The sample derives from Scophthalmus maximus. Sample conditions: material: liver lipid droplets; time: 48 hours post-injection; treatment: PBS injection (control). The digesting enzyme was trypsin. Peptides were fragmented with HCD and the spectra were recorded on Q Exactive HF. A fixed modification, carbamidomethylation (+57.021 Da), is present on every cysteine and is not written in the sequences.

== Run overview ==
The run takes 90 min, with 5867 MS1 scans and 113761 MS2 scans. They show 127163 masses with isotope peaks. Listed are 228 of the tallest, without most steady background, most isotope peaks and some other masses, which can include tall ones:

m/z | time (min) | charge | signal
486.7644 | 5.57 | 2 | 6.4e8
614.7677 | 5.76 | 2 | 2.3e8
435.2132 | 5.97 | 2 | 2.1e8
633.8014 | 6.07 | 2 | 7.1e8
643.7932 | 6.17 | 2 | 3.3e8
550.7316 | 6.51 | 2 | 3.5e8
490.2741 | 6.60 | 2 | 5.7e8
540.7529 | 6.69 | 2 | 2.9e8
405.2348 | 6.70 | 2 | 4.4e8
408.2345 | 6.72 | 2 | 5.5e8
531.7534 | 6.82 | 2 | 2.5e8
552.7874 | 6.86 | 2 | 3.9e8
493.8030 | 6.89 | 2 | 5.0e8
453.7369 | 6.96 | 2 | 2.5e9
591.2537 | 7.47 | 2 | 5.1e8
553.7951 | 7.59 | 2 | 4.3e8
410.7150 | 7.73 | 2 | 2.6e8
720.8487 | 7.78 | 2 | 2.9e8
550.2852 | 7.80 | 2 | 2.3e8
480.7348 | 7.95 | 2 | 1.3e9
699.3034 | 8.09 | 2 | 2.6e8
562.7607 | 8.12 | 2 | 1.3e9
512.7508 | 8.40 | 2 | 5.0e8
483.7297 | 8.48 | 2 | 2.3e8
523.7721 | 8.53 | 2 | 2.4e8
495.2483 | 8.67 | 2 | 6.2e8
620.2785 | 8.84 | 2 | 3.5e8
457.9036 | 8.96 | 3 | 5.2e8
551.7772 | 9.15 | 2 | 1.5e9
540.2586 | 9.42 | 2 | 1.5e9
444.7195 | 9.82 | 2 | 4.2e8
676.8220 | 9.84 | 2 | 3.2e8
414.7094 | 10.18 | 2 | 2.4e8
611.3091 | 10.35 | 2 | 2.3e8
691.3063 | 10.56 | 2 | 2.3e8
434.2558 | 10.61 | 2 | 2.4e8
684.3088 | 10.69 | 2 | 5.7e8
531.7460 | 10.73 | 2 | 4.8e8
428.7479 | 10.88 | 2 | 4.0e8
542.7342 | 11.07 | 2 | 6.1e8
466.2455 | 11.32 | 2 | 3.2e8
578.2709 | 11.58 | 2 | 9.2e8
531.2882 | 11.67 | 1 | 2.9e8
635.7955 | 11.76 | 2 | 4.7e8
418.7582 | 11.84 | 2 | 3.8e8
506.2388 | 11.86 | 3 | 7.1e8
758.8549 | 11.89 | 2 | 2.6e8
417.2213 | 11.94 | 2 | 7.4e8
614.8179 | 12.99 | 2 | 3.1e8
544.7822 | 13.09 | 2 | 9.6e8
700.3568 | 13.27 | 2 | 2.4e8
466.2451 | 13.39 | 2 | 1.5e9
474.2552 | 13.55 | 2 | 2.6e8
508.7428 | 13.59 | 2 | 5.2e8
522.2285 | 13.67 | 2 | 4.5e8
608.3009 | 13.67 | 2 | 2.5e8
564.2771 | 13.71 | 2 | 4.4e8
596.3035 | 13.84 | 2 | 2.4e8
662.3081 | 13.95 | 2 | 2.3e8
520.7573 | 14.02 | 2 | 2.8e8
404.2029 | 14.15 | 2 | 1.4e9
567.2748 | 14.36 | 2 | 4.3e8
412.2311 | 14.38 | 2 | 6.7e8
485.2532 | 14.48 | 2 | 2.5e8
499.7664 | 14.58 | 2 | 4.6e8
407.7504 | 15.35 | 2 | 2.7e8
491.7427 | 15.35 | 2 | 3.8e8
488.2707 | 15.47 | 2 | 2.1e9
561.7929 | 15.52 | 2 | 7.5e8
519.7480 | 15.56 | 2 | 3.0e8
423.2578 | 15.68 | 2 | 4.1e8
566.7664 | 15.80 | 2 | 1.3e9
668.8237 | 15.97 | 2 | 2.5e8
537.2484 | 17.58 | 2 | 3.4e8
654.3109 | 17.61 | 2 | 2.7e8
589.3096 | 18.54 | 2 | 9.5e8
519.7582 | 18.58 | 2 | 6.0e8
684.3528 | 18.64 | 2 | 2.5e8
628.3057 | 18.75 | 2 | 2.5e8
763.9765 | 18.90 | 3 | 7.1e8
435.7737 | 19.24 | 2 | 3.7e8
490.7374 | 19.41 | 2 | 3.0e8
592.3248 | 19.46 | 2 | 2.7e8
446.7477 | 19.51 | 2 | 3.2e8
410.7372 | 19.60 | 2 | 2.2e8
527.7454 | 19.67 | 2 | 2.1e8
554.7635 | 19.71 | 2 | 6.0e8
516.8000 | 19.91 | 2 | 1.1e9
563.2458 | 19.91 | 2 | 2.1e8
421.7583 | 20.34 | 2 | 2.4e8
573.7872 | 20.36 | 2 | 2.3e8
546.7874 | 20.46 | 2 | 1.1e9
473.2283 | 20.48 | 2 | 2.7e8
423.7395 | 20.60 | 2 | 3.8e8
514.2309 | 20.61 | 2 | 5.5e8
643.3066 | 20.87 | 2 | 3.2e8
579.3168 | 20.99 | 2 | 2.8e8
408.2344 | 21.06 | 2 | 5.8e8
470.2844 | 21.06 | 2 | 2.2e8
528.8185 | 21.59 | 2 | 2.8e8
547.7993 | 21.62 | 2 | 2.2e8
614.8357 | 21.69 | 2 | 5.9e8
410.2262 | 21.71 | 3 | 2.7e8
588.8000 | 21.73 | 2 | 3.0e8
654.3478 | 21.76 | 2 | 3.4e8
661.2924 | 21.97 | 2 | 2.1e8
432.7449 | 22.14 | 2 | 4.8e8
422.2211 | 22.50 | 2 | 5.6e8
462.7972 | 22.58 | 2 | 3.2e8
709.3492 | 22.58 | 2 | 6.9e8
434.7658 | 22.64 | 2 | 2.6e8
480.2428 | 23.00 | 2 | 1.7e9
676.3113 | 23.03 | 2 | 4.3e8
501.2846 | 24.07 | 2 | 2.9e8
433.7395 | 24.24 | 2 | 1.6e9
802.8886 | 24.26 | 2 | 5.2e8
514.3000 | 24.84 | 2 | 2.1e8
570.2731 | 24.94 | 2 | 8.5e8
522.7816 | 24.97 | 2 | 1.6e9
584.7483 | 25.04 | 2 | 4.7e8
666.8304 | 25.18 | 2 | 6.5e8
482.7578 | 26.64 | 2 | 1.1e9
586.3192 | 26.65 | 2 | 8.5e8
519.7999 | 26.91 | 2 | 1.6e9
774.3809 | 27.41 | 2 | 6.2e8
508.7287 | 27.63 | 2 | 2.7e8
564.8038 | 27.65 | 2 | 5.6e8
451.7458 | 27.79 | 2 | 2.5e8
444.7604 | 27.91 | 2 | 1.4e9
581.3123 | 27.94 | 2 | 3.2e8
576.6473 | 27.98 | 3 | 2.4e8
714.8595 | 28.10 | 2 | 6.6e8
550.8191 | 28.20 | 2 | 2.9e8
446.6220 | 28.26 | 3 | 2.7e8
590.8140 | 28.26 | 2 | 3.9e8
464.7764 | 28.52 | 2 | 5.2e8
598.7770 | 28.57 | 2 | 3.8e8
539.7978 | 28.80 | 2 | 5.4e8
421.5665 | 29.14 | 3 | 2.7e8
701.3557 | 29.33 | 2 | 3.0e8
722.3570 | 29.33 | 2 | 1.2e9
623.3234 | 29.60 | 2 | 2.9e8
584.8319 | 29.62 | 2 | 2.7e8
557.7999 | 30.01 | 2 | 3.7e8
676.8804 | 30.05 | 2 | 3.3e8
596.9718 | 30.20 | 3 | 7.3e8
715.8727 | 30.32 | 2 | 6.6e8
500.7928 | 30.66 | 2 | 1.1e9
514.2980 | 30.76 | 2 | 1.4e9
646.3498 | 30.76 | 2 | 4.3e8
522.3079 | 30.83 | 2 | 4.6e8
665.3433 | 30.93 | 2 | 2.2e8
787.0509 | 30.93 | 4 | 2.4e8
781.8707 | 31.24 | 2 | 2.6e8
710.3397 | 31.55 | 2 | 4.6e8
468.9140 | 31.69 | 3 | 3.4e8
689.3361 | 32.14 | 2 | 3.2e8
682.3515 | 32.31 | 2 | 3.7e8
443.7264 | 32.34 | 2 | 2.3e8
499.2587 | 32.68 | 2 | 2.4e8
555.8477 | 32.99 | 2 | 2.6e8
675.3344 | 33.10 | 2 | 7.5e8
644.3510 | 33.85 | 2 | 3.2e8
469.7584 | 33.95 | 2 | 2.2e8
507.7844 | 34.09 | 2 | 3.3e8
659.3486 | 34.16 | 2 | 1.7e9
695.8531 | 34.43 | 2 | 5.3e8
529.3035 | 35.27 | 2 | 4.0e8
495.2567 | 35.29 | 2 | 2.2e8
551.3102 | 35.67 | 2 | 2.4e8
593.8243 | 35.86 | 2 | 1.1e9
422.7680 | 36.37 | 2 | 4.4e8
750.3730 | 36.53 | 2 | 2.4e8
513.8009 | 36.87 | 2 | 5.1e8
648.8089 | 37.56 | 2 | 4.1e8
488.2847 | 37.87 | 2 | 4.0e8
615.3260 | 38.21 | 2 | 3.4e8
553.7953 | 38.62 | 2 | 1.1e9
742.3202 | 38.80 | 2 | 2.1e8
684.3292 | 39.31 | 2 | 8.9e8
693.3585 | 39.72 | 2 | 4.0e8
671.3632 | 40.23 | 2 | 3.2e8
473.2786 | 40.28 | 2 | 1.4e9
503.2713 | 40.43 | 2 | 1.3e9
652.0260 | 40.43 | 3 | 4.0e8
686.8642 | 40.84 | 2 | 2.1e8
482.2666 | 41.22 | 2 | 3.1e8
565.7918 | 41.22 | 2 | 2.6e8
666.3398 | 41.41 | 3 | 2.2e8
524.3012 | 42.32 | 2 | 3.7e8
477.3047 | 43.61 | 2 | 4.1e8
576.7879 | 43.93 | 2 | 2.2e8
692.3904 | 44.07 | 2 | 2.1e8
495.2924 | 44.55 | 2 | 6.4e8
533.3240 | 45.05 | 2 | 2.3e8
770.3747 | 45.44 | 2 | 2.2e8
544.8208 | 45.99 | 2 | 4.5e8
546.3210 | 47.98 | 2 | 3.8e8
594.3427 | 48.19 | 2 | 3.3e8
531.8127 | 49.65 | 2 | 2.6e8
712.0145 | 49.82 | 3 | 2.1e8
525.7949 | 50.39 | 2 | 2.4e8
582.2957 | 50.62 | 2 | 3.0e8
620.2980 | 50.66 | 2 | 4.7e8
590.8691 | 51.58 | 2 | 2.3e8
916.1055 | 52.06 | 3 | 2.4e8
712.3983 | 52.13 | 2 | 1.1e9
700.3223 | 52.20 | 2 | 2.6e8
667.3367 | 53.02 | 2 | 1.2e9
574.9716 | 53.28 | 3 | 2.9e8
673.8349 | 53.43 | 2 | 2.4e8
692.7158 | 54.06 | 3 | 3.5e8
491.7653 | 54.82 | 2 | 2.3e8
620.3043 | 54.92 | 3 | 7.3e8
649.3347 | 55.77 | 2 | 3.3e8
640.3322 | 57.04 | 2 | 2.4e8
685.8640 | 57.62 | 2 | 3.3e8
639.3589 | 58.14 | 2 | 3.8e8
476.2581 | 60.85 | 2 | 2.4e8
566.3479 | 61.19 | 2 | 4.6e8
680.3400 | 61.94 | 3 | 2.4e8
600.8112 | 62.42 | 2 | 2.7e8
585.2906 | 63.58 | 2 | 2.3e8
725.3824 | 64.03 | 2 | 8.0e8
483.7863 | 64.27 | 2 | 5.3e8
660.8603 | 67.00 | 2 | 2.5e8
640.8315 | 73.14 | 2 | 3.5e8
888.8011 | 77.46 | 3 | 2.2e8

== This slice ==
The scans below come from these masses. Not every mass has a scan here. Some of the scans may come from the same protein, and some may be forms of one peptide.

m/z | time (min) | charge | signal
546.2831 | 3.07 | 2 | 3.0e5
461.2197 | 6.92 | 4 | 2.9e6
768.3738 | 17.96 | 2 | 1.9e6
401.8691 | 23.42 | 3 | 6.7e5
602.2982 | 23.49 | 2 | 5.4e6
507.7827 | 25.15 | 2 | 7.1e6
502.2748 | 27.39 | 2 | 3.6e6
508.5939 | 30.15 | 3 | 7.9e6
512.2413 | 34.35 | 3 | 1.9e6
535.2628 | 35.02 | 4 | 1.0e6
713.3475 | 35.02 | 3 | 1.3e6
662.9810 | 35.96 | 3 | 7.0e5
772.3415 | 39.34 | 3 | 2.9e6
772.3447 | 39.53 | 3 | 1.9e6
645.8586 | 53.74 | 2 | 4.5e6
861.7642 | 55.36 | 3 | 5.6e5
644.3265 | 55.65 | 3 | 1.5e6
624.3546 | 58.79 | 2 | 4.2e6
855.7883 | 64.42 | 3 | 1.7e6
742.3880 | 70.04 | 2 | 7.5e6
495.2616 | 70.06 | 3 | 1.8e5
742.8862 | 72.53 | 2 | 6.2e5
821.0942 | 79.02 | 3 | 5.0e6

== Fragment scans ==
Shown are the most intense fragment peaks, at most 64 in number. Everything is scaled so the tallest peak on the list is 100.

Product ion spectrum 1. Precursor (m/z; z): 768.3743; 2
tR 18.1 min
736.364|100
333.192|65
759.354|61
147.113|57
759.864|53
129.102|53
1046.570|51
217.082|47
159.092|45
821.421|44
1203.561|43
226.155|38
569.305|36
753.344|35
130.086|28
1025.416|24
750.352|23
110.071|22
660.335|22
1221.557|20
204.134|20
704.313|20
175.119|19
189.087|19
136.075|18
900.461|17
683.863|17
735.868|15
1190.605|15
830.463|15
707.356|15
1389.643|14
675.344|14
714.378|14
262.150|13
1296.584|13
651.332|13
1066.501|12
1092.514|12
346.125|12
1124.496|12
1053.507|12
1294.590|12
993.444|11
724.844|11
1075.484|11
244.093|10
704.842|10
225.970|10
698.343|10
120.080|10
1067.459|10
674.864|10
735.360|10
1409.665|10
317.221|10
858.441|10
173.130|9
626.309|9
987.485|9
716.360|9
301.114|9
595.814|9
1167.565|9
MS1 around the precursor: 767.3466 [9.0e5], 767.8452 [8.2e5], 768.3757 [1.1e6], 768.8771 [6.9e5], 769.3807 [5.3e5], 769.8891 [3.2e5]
Proposed peptides: {"SEEGSPKPVYEWK": "secure, 99%"}
Source protein: Ig-like domain-containing protein (LOC118282779, A0A8D3BC54)
Interpreted peaks: 129.10 = y1-H2O | 130.09 = y1-NH3 | 136.08 = imm. Y | 147.11 = y1 | 159.09 = imm. W | 189.09 = a2 | 217.08 = b2 | 226.16 = int PK | 333.19 = y2 | 346.13 = b3 | 595.81 = y10 2+ | 651.33 = y11-H2O 2+ | 660.34 = y11 2+ | 714.38 = int PKPVYE | 759.86 = p-NH3 2+ | 821.42 = y6 | 1046.57 = y8 | 1203.56 = b11 | 1389.64 = b12

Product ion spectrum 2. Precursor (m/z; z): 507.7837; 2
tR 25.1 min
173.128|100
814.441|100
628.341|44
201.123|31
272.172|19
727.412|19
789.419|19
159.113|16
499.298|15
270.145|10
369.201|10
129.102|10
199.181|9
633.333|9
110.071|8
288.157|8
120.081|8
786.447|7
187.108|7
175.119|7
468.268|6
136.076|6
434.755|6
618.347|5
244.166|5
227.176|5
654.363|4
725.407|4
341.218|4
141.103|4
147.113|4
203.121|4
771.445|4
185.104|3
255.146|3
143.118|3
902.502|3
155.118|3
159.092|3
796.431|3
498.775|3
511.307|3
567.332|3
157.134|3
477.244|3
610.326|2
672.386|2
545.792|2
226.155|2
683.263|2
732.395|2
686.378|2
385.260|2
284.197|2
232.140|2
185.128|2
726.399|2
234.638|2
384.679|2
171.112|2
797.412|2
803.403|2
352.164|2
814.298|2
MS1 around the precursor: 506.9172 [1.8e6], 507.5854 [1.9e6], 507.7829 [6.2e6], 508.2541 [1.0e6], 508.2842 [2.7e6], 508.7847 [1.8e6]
Proposed peptides: {"SLSVENIPR": "secure, 99%"}
Source protein: Ig-like domain-containing protein (LOC118282779, A0A8D3BC54)
Interpreted peaks: 159.11 = int SV-CO | 173.13 = a2 | 175.12 = y1 | 187.11 = int SV | 201.12 = b2 | 255.15 = y2-NH3 | 270.15 = b3-H2O | 272.17 = y2 | 288.16 = b3 | 385.26 = y3 | 498.78 = p-H2O 2+ | 499.30 = y4 | 610.33 = y5-H2O | 628.34 = y5 | 727.41 = y6 | 796.43 = y7-H2O | 797.41 = y7-NH3 | 814.44 = y7
Apparently also in the isolation window: ILGVGVSTGGR/2 at m/z 508.30, with 227.18 = b2 | 232.14 = y2 | 284.20 = b3 | 477.24 = y5 | 633.33 = y7 | 789.42 = y9 | 902.50 = y10

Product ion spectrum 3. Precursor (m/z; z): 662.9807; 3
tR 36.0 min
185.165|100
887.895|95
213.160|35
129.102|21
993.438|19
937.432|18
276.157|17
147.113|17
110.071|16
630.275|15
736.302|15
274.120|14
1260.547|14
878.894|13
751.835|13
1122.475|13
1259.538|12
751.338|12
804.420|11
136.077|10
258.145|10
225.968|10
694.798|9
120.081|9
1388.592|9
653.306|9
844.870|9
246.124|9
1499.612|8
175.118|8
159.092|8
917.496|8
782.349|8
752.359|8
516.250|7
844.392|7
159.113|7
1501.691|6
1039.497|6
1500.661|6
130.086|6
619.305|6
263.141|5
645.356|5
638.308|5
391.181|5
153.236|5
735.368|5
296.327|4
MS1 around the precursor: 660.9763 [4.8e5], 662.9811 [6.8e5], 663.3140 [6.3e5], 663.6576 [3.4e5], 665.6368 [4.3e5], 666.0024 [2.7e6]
Proposed peptides: {"IVSWLEHESGLSEEDEK": "secure, 99%"}
Source protein: peptidylprolyl isomerase (fkbp4, A0A8D2ZMJ4)
Interpreted peaks: 110.07 = imm. H | 129.10 = y1-H2O | 130.09 = y1-NH3 | 147.11 = y1 | 159.09 = imm. W | 185.17 = a2 | 213.16 = b2 | 246.12 = int SW-CO | 258.15 = y2-H2O | 274.12 = int SW | 276.16 = y2 | 391.18 = y3 | 516.25 = int SWLE | 630.28 = y11 2+ | 694.80 = y12 2+ | 736.30 = y6 | 751.34 = y13 2+ | 751.84 = y13 2+ isotope | 844.39 = y14 2+ | 878.89 = y15-H2O 2+ | 887.90 = y15 2+ | 937.43 = y16 2+ | 993.44 = y9 | 1122.48 = y10 | 1259.54 = y11 | 1260.55 = y11 isotope | 1388.59 = y12 | 1501.69 = y13

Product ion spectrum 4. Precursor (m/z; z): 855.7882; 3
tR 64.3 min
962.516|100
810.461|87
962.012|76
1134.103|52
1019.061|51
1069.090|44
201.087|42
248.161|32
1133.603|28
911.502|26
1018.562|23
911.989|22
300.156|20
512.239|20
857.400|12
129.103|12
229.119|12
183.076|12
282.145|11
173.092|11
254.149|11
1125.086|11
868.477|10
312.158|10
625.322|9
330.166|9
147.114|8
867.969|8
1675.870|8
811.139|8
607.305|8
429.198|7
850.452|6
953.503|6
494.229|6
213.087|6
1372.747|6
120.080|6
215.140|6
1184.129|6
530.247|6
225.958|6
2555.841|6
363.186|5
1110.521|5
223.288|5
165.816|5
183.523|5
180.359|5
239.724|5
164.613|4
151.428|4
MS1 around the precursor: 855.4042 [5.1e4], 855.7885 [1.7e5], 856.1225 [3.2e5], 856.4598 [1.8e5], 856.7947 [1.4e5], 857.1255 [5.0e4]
Proposed peptides: {"EAVETITSDPLYYRPVAIALDTK": "secure, 99%"}
Source protein: Pyruvate kinase (pklr, A0A8D3DJZ0)
Interpreted peaks: 129.10 = y1-H2O | 147.11 = y1 | 173.09 = a2 | 183.08 = b2-H2O | 201.09 = b2 | 213.09 = int DP | 215.14 = int TI | 229.12 = int VE | 248.16 = y2 | 282.15 = b3-H2O | 300.16 = b3 | 312.16 = int VET-H2O | 330.17 = int VET | 363.19 = y3 | 429.20 = b4 | 512.24 = b5-H2O | 530.25 = b5 | 625.32 = b6-H2O | 810.46 = y14 2+ | 867.97 = y15 2+ | 868.48 = y15 2+ isotope | 911.50 = y16 2+ | 953.50 = y17-NH3 2+ | 962.01 = y17 2+ | 962.52 = y17 2+ isotope | 1018.56 = y18 2+ | 1019.06 = y18 2+ isotope | 1069.09 = y19 2+ | 1125.09 = y20-NH3 2+ | 1133.60 = y20 2+ | 1134.10 = y20 2+ isotope

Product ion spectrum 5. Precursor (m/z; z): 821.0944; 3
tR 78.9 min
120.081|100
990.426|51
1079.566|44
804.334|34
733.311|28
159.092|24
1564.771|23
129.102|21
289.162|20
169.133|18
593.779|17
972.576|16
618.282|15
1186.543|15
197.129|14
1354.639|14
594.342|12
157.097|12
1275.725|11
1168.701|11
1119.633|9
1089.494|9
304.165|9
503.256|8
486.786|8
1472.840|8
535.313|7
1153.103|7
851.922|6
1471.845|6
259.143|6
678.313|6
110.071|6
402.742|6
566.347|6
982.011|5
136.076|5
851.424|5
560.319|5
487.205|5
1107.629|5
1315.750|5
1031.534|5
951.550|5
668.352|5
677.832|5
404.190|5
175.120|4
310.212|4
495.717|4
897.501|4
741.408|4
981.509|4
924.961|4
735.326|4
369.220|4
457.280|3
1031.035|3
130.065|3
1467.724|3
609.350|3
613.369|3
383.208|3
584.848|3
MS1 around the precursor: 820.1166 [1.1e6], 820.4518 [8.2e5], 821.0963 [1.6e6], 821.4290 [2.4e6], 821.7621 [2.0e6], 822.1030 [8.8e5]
Proposed peptides: {"GVFPVLFHPLPAPVWADDVDNR": "secure, 99%"}
Source protein: Pyruvate kinase (pklr, A0A8D3DJZ0)
Interpreted peaks: 110.07 = imm. H | 120.08 = imm. F | 129.10 = a2 | 157.10 = b2 | 159.09 = imm. W | 169.13 = int PV-CO | 175.12 = y1 | 197.13 = int PV | 289.16 = y2 | 304.17 = b3 | 310.21 = int PVL | 383.21 = b4-H2O | 404.19 = y3 | 457.28 = int FPVL | 487.21 = y8-NH3 2+ | 495.72 = y8 2+ | 503.26 = y4 | 593.78 = y10 2+ | 594.34 = int PVLFH | 613.37 = b6 | 618.28 = y5 | 677.83 = y12 2+ | 733.31 = y6 | 851.42 = y15 2+ | 851.92 = y15 2+ isotope | 897.50 = b8 | 924.96 = y16 2+ | 981.51 = y17 2+ | 982.01 = y17 2+ isotope | 990.43 = y8 | 1031.04 = y18 2+ | 1031.53 = y18 2+ isotope | 1079.57 = y19 2+ | 1089.49 = y9 | 1107.63 = b10 | 1153.10 = y20 2+ | 1186.54 = y10 | 1275.73 = b12 | 1354.64 = y12 | 1467.72 = y13 | 1471.85 = b14 | 1472.84 = b14 isotope | 1564.77 = y14

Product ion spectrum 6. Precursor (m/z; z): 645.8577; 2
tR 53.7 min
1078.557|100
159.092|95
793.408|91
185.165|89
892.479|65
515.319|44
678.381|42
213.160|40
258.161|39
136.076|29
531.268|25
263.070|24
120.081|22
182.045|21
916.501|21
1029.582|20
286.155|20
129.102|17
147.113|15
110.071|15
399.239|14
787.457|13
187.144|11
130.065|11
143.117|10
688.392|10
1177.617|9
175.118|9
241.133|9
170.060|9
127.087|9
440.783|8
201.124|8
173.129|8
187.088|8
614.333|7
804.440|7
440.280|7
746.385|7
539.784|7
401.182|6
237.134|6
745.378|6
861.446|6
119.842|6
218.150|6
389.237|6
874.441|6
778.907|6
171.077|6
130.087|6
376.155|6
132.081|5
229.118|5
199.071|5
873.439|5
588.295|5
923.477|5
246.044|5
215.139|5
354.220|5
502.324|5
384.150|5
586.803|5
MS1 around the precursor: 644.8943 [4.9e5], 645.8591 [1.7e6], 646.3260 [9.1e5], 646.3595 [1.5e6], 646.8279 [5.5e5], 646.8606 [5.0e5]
Proposed peptides: {"IVWVDYPSLAK": "secure, 99%"}
Source protein: Pyruvate kinase (pklr, A0A8D3DJZ0)
Interpreted peaks: 129.10 = y1-H2O | 130.09 = y1-NH3 | 136.08 = imm. Y | 147.11 = y1 | 159.09 = imm. W | 185.17 = a2 | 201.12 = y2-NH3 | 213.16 = b2 | 218.15 = y2 | 258.16 = y5 2+ | 286.16 = int VW | 399.24 = b3 | 401.18 = int WVD | 515.32 = y5 | 531.27 = y9-NH3 2+ | 539.78 = y9 2+ | 678.38 = y6 | 793.41 = y7 | 892.48 = y8 | 1078.56 = y9 | 1177.62 = y10
Apparently also in the isolation window: DM[Oxidation]LEVADILEK/2 at m/z 646.33, with 263.07 = b2 | 376.16 = b3 | 389.24 = y3 | 502.32 = y4 | 688.39 = y6 | 787.46 = y7 | 916.50 = y8 | 1029.58 = y9

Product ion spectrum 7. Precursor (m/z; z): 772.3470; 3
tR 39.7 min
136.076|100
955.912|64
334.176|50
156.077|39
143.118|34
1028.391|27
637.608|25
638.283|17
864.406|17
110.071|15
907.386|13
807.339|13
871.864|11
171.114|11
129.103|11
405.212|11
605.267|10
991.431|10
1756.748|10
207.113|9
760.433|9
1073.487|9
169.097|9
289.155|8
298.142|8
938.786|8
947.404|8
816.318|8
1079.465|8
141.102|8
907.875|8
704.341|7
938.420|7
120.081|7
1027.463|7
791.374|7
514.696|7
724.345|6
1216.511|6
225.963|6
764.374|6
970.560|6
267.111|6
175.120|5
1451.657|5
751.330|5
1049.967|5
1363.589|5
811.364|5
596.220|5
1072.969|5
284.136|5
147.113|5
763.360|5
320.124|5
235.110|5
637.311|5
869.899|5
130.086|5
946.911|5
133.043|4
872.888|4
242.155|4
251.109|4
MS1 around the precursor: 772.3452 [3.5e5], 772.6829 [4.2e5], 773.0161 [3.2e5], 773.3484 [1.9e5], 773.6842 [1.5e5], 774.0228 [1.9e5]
Proposed peptides: {"GIYAPAEYSFHCQSVSSFQH": "secure, 99%"}
Source protein: ATPase H+ transporting accessory protein 1b (atp6ap1b, A0A8D3BA51)
Interpreted peaks: 110.07 = imm. H | 120.08 = imm. F | 133.04 = imm. C(cam) | 136.08 = imm. Y | 141.10 = int AP-CO | 143.12 = a2 | 156.08 = y1 | 169.10 = int AP | 171.11 = b2 | 207.11 = int YA-CO | 235.11 = int YA | 251.11 = y4-NH3 2+ | 267.11 = y2-NH3 | 284.14 = y2 | 298.14 = int PAE | 334.18 = b3 | 405.21 = b4 | 605.27 = y5 | 704.34 = y6 | 791.37 = y7 | 807.34 = y13 2+ | 871.86 = y14 2+ | 907.39 = y15 2+ | 946.91 = y16-H2O 2+ | 947.40 = y16-NH3 2+ | 955.91 = y16 2+ | 991.43 = y17 2+ | 1072.97 = y18 2+ | 1079.47 = y9 | 1216.51 = y10 | 1363.59 = y11

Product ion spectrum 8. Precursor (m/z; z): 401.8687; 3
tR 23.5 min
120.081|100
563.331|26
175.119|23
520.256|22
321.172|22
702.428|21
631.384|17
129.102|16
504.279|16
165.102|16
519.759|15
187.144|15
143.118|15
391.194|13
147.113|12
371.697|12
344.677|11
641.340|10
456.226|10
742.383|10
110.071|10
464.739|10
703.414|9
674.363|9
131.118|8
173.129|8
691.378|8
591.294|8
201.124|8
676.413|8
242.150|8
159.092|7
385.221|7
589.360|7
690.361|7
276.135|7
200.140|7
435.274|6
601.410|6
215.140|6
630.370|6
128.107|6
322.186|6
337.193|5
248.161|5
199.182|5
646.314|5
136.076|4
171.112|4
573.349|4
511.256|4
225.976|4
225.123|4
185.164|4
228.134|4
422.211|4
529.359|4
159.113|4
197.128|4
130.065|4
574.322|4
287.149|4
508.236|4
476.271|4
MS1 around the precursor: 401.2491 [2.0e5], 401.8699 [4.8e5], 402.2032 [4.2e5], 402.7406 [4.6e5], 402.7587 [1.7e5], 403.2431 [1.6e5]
Proposed peptides: {"FQWTHLSER": "secure, 99%"}
Source protein: Activator of basal transcription 1 (F2P81_011419, A0A6A4SRR7)
Interpreted peaks: 110.07 = imm. H | 120.08 = imm. F | 159.09 = imm. W | 173.13 = int LS-CO | 175.12 = y1 | 201.12 = int LS | 276.14 = b2 | 321.17 = y5 2+ | 371.70 = y6 2+ | 391.19 = y3 | 456.23 = y7-NH3 2+ | 464.74 = y7 2+ | 504.28 = y4 | 519.76 = y8-H2O 2+ | 520.26 = y8-NH3 2+ | 641.34 = y5 | 742.38 = y6

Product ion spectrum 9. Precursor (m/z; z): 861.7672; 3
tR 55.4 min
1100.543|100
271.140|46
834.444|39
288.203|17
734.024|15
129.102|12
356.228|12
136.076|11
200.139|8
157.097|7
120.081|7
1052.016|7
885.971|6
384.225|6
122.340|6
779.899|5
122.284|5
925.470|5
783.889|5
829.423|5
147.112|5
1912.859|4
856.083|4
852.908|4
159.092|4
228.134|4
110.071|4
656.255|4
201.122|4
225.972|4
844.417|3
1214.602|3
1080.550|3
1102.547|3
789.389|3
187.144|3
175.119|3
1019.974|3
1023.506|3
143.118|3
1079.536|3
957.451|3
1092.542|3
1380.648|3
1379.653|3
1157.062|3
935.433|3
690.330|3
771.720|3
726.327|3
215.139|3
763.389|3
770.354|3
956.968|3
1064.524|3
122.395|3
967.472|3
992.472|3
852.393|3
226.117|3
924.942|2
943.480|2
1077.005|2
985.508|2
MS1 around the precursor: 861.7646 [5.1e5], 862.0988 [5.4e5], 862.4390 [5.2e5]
Proposed peptides: {"GVNIPGCDLVGLQAVSERDEADLR": "probable, 90%"}
Source protein: Pyruvate kinase (pklr, A0A8D3DJZ0)
Interpreted peaks: 129.10 = a2 | 157.10 = b2 | 175.12 = y1 | 200.14 = int NI-CO | 228.13 = int NI | 271.14 = b3 | 288.20 = y2 | 356.23 = a4 | 384.23 = b4 | 771.72 = y21 3+ | 779.90 = y14 2+ | 829.42 = y15 2+ | 856.08 = p-NH3 3+ | 885.97 = y16 2+ | 943.48 = y17 2+ | 1023.51 = y18 2+ | 1052.02 = y19 2+ | 1064.52 = b11-H2O | 1100.54 = y20 2+ | 1157.06 = y21 2+

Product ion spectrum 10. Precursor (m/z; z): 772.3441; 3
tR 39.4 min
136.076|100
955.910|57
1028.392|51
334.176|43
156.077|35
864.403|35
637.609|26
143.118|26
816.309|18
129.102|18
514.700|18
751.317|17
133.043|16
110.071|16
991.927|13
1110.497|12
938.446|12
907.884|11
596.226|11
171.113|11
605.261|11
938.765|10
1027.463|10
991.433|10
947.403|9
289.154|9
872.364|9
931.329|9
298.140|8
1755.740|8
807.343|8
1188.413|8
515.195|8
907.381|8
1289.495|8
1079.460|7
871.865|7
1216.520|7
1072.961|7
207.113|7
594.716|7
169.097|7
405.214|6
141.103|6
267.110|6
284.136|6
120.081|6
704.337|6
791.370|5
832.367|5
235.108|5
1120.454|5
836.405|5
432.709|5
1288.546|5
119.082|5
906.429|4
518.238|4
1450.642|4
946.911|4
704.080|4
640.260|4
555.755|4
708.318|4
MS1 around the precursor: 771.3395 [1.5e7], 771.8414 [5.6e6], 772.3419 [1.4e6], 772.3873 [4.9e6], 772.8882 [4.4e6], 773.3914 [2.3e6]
The same precursor as scan 7 and at about the same time. The peaks in common include that scan's y9, y10, y13 2+, y14 2+, y15 2+, y16 2+, y17 2+ and y18 2+.
Proposed peptides: {"GIYAPAEYSFHCQSVSSFQH": "secure, 99%"}
Source protein: ATPase H+ transporting accessory protein 1b (atp6ap1b, A0A8D3BA51)
Interpreted peaks: 110.07 = imm. H | 120.08 = imm. F | 133.04 = imm. C(cam) | 136.08 = imm. Y | 141.10 = int AP-CO | 143.12 = a2 | 156.08 = y1 | 169.10 = int AP | 171.11 = b2 | 207.11 = int YA-CO | 235.11 = int YA | 267.11 = y2-NH3 | 284.14 = y2 | 298.14 = int PAE | 334.18 = b3 | 405.21 = b4 | 518.24 = y4 | 704.34 = y6 | 791.37 = y7 | 807.34 = y13 2+ | 871.87 = y14 2+ | 872.36 = y14 2+ isotope | 907.38 = y15 2+ | 907.88 = y15 2+ isotope | 946.91 = y16-H2O 2+ | 947.40 = y16-NH3 2+ | 955.91 = y16 2+ | 991.43 = y17 2+ | 991.93 = y17 2+ isotope | 1072.96 = y18 2+ | 1079.46 = y9 | 1216.52 = y10

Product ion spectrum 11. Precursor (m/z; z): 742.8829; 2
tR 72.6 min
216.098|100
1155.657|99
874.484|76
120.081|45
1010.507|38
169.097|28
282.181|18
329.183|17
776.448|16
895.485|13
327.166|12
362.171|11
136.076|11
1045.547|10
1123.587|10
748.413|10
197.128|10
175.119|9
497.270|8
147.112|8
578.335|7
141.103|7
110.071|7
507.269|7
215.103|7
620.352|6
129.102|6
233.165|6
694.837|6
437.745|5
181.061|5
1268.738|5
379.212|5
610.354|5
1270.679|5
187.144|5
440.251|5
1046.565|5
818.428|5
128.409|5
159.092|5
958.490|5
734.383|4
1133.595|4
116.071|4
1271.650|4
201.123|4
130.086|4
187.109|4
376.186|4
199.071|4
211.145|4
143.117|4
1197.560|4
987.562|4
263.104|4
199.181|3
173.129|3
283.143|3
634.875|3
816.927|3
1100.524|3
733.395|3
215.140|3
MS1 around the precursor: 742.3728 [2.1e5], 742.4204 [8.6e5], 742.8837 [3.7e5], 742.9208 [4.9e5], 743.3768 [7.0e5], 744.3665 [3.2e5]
Proposed peptides: {"VN[Deamidated]FIDFQIQGFR": "secure, 99%"}
Source protein: ATPase H+ transporting accessory protein 1b (atp6ap1b, A0A8D3BA51)
Interpreted peaks: 120.08 = imm. F | 175.12 = y1 | 187.11 = a2 | 215.10 = b2 | 362.17 = b3 | 376.19 = int N[Deamidated]FI | 379.21 = y3 | 507.27 = y4 | 620.35 = y5 | 748.41 = y6 | 895.49 = y7 | 1010.51 = y8 | 1123.59 = y9

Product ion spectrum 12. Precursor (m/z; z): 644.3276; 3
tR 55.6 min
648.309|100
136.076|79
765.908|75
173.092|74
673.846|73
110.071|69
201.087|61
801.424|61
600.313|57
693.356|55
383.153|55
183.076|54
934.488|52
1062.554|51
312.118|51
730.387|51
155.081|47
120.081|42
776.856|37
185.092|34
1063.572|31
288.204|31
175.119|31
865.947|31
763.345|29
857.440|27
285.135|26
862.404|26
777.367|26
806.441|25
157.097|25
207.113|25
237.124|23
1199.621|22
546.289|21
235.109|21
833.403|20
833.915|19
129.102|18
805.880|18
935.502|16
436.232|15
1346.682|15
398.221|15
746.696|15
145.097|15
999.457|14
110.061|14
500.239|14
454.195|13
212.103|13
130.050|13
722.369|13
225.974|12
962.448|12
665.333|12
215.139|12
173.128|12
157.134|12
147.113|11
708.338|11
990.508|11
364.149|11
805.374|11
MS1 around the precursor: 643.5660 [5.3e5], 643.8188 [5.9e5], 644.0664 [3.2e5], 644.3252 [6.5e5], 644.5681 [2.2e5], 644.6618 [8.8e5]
Proposed peptides: {"EAEAAIFHQQLFEELR": "secure, 99%"}
Source protein: Pyruvate kinase (pklr, A0A8D3DJZ0)
Interpreted peaks: 110.07 = imm. H | 120.08 = imm. F | 173.09 = a2 | 175.12 = y1 | 183.08 = b2-H2O | 201.09 = b2 | 285.14 = int FH | 288.20 = y2 | 312.12 = b3-H2O | 383.15 = b4-H2O | 398.22 = int IFH | 454.20 = b5-H2O | 546.29 = y4 | 600.31 = y9 2+ | 665.33 = y10-NH3 2+ | 673.85 = y10 2+ | 693.36 = y5 | 730.39 = y11 2+ | 765.91 = y12 2+ | 801.42 = y13 2+ | 806.44 = y6 | 857.44 = y14-NH3 2+ | 865.95 = y14 2+ | 1062.55 = y8 | 1199.62 = y9 | 1346.68 = y10

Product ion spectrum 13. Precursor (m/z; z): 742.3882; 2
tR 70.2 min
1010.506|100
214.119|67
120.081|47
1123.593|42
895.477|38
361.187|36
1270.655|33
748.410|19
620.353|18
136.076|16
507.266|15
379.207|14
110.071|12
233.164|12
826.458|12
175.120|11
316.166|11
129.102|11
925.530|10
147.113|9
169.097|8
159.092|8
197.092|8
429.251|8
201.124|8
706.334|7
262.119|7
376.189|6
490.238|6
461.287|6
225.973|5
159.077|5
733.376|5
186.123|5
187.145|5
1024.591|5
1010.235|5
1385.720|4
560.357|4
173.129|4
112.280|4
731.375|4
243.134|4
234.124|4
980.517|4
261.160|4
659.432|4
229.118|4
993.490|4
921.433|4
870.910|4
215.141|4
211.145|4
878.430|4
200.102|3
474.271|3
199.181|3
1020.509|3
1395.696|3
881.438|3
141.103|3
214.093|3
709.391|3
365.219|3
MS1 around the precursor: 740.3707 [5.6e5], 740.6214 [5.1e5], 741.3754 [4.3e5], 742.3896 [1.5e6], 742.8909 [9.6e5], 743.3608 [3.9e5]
Compared with scan 11, the neutral mass is about 0.99 Da lighter. Recurring here: that scan's y1, y3, y4, y5, y6, y7, y8 and y9. Shifted by that mass: that scan's b2 to 214.12, b3 to 361.19.
Proposed peptides: {"VNFIDFQIQGFR": "secure, 99%"}
Source protein: ATPase H+ transporting accessory protein 1b (atp6ap1b, A0A8D3BA51)
Interpreted peaks: 120.08 = imm. F | 175.12 = y1 | 186.12 = a2 | 197.09 = b2-NH3 | 201.12 = int ID-CO | 214.12 = b2 | 229.12 = int ID | 233.16 = int FI-CO | 234.12 = int NF-CO | 261.16 = int FI | 262.12 = int NF | 361.19 = b3 | 376.19 = int FID | 379.21 = y3 | 474.27 = b4 | 490.24 = y4-NH3 | 507.27 = y4 | 620.35 = y5 | 731.38 = y6-NH3 | 733.38 = p-H2O 2+ | 748.41 = y6 | 895.48 = y7 | 993.49 = y8-NH3 | 1010.51 = y8 | 1123.59 = y9 | 1270.66 = y10

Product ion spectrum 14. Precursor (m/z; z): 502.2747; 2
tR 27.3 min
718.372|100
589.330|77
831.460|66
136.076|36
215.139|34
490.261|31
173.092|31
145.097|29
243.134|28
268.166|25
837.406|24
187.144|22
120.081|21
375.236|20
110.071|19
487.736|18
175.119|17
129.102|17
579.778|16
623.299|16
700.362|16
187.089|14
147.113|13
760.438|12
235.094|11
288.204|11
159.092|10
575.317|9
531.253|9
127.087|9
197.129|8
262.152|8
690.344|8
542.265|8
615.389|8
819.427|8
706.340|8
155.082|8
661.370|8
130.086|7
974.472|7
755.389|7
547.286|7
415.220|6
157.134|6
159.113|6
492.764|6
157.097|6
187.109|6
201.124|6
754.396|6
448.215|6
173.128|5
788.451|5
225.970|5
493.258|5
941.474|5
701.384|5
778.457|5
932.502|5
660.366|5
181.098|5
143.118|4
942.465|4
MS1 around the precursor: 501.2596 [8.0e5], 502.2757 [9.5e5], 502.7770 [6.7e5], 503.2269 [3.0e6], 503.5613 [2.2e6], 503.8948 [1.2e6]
Proposed peptides: {"ATLEVDLSR": "secure, 99%"}
Source protein: Ig-like domain-containing protein (LOC118282779, A0A8D3BC54)
Interpreted peaks: 145.10 = a2 | 155.08 = b2-H2O | 173.09 = b2 | 173.13 = int LS-CO | 175.12 = y1 | 187.14 = int TL-CO | 197.13 = int TL-H2O | 201.12 = int LS | 215.14 = int TL | 243.13 = int LE | 262.15 = y2 | 268.17 = b3-H2O | 375.24 = y3 | 415.22 = b4 | 490.26 = y4 | 589.33 = y5 | 700.36 = y6-H2O | 718.37 = y6 | 831.46 = y7 | 932.50 = y8

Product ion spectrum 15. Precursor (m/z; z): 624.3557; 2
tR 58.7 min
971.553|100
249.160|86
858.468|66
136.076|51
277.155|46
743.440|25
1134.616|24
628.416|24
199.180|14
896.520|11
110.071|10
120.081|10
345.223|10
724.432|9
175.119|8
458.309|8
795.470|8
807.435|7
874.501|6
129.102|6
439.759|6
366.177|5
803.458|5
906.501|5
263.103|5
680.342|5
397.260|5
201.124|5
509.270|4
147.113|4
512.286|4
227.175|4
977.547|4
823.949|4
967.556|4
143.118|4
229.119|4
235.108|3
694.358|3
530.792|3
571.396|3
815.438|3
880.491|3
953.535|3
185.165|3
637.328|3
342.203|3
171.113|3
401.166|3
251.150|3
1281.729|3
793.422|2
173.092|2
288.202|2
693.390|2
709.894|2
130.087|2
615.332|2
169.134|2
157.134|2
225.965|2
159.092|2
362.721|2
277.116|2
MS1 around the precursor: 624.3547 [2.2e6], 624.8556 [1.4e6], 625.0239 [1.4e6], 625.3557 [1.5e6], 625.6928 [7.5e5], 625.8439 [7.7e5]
Proposed peptides: {"IYIDDGLIGLR": "secure, 99%"}
Source protein: Pyruvate kinase (pklr, A0A8D3DJZ0)
Interpreted peaks: 136.08 = imm. Y | 143.12 = int GL-CO | 171.11 = int GL | 175.12 = y1 | 199.18 = int LI-CO | 201.12 = int ID-CO | 227.18 = int LI | 229.12 = int ID | 249.16 = a2 | 277.16 = b2 | 288.20 = y2 | 345.22 = y3 | 401.17 = int IDDG | 458.31 = y4 | 571.40 = y5 | 628.42 = y6 | 743.44 = y7 | 858.47 = y8 | 953.54 = y9-H2O | 971.55 = y9 | 1134.62 = y10

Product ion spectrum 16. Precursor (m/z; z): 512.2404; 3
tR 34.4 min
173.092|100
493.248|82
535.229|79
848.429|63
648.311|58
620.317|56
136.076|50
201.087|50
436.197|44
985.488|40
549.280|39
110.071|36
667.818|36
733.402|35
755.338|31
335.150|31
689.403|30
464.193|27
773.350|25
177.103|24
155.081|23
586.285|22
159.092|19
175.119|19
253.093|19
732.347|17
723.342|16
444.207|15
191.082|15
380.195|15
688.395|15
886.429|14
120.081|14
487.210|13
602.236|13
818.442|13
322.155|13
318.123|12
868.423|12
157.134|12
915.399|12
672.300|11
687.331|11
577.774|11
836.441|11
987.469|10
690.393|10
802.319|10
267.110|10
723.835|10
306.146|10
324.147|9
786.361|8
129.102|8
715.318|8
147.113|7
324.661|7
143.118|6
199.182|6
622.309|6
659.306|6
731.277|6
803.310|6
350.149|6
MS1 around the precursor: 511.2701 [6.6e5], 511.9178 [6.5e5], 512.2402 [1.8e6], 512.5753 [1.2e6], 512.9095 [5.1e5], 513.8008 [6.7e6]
Proposed peptides: {"AEYWHDIALTCR": "secure, 99%"}
Source protein: Ig-like domain-containing protein (LOC118282779, A0A8D3BC54)
Interpreted peaks: 110.07 = imm. H | 136.08 = imm. Y | 159.09 = imm. W | 173.09 = a2 | 175.12 = y1 | 201.09 = b2 | 253.09 = int HD | 318.12 = y2-NH3 | 322.16 = int YW-CO | 324.15 = int WH | 335.15 = y2 | 350.15 = int YW | 436.20 = y3 | 487.21 = int YWH | 493.25 = y8 2+ | 549.28 = y4 | 577.77 = y9-NH3 2+ | 586.29 = y9 2+ | 602.24 = int YWHD | 620.32 = y5 | 659.31 = y10-NH3 2+ | 667.82 = y10 2+ | 723.34 = y11-H2O 2+ | 723.84 = y11-NH3 2+ | 732.35 = y11 2+ | 733.40 = y6 | 802.32 = b6 | 848.43 = y7 | 915.40 = b7 | 985.49 = y8
Apparently also in the isolation window: EHLYETLLAECR/3 at m/z 511.92, with 267.11 = b2 | 380.20 = b3 | 464.19 = y3 | 535.23 = y4 | 648.31 = y5 | 672.30 = b5 | 773.35 = b6 | 886.43 = b7

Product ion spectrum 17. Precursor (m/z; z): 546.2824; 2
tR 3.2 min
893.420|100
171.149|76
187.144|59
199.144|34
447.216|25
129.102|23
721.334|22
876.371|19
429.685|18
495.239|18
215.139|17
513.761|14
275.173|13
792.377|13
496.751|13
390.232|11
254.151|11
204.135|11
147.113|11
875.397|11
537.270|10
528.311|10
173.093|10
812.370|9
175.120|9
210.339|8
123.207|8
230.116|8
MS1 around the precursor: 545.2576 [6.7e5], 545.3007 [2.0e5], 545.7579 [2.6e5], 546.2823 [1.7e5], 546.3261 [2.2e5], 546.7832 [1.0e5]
Proposed peptides: {"VVTAESDKDK": "secure, 99%"}
Source protein: Pyruvate kinase (pklr, A0A8D3DJZ0)
Interpreted peaks: 129.10 = y1-H2O | 147.11 = y1 | 171.15 = a2 | 173.09 = int TA | 199.14 = b2 | 390.23 = y3 | 447.22 = y8 2+ | 496.75 = y9 2+ | 537.27 = p-H2O 2+ | 721.33 = y6 | 792.38 = y7 | 893.42 = y8

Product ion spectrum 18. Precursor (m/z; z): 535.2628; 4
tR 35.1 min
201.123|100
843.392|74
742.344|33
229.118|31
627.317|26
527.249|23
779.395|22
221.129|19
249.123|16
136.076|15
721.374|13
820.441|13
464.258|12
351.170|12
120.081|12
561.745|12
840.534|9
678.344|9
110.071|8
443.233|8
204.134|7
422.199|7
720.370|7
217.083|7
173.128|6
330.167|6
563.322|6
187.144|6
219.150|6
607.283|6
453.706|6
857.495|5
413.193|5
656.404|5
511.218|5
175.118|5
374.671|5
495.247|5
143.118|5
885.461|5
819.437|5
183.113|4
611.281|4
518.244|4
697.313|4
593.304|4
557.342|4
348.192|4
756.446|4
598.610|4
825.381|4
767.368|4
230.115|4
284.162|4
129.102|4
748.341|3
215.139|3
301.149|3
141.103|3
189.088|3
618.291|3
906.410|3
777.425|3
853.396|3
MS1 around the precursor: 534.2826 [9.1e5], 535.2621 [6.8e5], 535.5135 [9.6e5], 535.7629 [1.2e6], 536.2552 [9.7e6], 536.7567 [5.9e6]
Proposed peptides: {"VFVHYVGTLTDGTHFDSSR": "probable, 90%"}
Source protein: peptidylprolyl isomerase (fkbp4, A0A8D2ZMJ4)
Interpreted peaks: 110.07 = imm. H | 120.08 = imm. F | 136.08 = imm. Y | 175.12 = y1 | 219.15 = a2 | 374.67 = y6 2+ | 443.23 = b8-H2O 2+ | 453.71 = y8 2+ | 511.22 = y9 2+ | 561.75 = y10 2+ | 611.28 = y5 | 618.29 = y11 2+ | 697.31 = y13 2+ | 748.34 = y6 | 885.46 = b8-H2O | 906.41 = y8
Apparently also in the isolation window: TFVLEVM[Oxidation]GR/2 at m/z 534.28, with 249.12 = b2 | 348.19 = b3 | 607.28 = y5 | 720.37 = y6 | 819.44 = y7

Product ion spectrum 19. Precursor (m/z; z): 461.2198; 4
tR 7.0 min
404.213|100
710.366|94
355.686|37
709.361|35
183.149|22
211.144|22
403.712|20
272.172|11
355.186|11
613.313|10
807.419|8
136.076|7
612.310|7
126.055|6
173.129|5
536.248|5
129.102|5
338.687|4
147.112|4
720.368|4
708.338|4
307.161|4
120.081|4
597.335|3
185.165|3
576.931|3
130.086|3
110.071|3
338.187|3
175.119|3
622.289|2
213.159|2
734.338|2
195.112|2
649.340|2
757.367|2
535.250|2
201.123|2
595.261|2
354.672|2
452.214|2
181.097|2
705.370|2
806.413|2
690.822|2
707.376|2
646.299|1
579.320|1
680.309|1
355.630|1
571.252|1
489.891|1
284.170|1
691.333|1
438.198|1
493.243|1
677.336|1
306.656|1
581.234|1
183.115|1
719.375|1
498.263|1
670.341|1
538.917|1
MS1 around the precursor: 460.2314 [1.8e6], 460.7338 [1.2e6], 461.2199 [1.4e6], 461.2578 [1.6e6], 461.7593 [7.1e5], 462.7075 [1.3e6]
Proposed peptides: {"LNFSHGSHEYHGESIK": "probable, 90%"}
Source protein: Pyruvate kinase (pklr, A0A8D3DJZ0)
Interpreted peaks: 110.07 = imm. H | 120.08 = imm. F | 129.10 = y1-H2O | 130.09 = y1-NH3 | 136.08 = imm. Y | 147.11 = y1 | 489.89 = y13 3+ | 538.92 = y14 3+ | 576.93 = y15 3+ | 622.29 = y11 2+ | 670.34 = y6 | 690.82 = y12 2+ | 734.34 = y13 2+

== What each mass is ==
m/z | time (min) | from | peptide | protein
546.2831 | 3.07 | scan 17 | VVTAESDKDK | pklr
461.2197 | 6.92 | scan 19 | LNFSHGSHEYHGESIK | pklr
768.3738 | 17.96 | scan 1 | SEEGSPKPVYEWK | Ig-like domain-containing protein (A0A8D3BC54)
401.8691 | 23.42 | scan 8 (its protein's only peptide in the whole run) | FQWTHLSER | Activator of basal transcription 1 (A0A6A4SRR7) (rests on one peptide)
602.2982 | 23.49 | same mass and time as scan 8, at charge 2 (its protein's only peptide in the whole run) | FQWTHLSER | Activator of basal transcription 1 (A0A6A4SRR7) (rests on one peptide)
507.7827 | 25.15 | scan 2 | SLSVENIPR | Ig-like domain-containing protein (A0A8D3BC54)
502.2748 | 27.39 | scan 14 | ATLEVDLSR | Ig-like domain-containing protein (A0A8D3BC54)
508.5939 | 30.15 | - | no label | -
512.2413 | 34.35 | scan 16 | AEYWHDIALTCR | Ig-like domain-containing protein (A0A8D3BC54)
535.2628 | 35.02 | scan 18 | VFVHYVGTLTDGTHFDSSR | fkbp4
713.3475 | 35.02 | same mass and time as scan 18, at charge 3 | VFVHYVGTLTDGTHFDSSR | fkbp4
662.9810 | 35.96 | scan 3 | IVSWLEHESGLSEEDEK | fkbp4
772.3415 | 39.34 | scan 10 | GIYAPAEYSFHCQSVSSFQH | atp6ap1b
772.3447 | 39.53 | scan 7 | GIYAPAEYSFHCQSVSSFQH | atp6ap1b
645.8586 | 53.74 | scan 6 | IVWVDYPSLAK | pklr
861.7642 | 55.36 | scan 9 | GVNIPGCDLVGLQAVSERDEADLR | pklr
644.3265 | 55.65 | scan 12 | EAEAAIFHQQLFEELR | pklr
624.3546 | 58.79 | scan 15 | IYIDDGLIGLR | pklr
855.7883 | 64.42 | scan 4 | EAVETITSDPLYYRPVAIALDTK | pklr
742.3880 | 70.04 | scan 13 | VNFIDFQIQGFR | atp6ap1b
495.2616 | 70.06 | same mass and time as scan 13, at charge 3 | VNFIDFQIQGFR | atp6ap1b
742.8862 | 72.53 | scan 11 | VN[Deamidated]FIDFQIQGFR | atp6ap1b
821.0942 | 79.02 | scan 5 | GVFPVLFHPLPAPVWADDVDNR | pklr

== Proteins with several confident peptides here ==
- Scans 1, 2, 14 and 16: 4 peptides of Ig-like domain-containing protein (LOC118282779, A0A8D3BC54). These scans cover residues 95-103 and 158-191 of its 484 residues.
- Scans 3 and 18: 2 peptides of peptidylprolyl isomerase (fkbp4, A0A8D2ZMJ4). These scans cover residues 75-93 and 318-334 of its 480 residues.
- Scans 4, 5, 6, 9, 12, 15, 17 and 19: 8 peptides of Pyruvate kinase (pklr, A0A8D3DJZ0). These scans cover residues 158-173, 177-199, 226-235, 240-250, 258-268, 292-315, 469-484 and 553-574 of its 616 residues.
- Scans 7, 10, 11 and 13: 2 peptides of ATPase H+ transporting accessory protein 1b (atp6ap1b, A0A8D3BA51). These scans cover residues 377-396 and 413-424 of its 489 residues.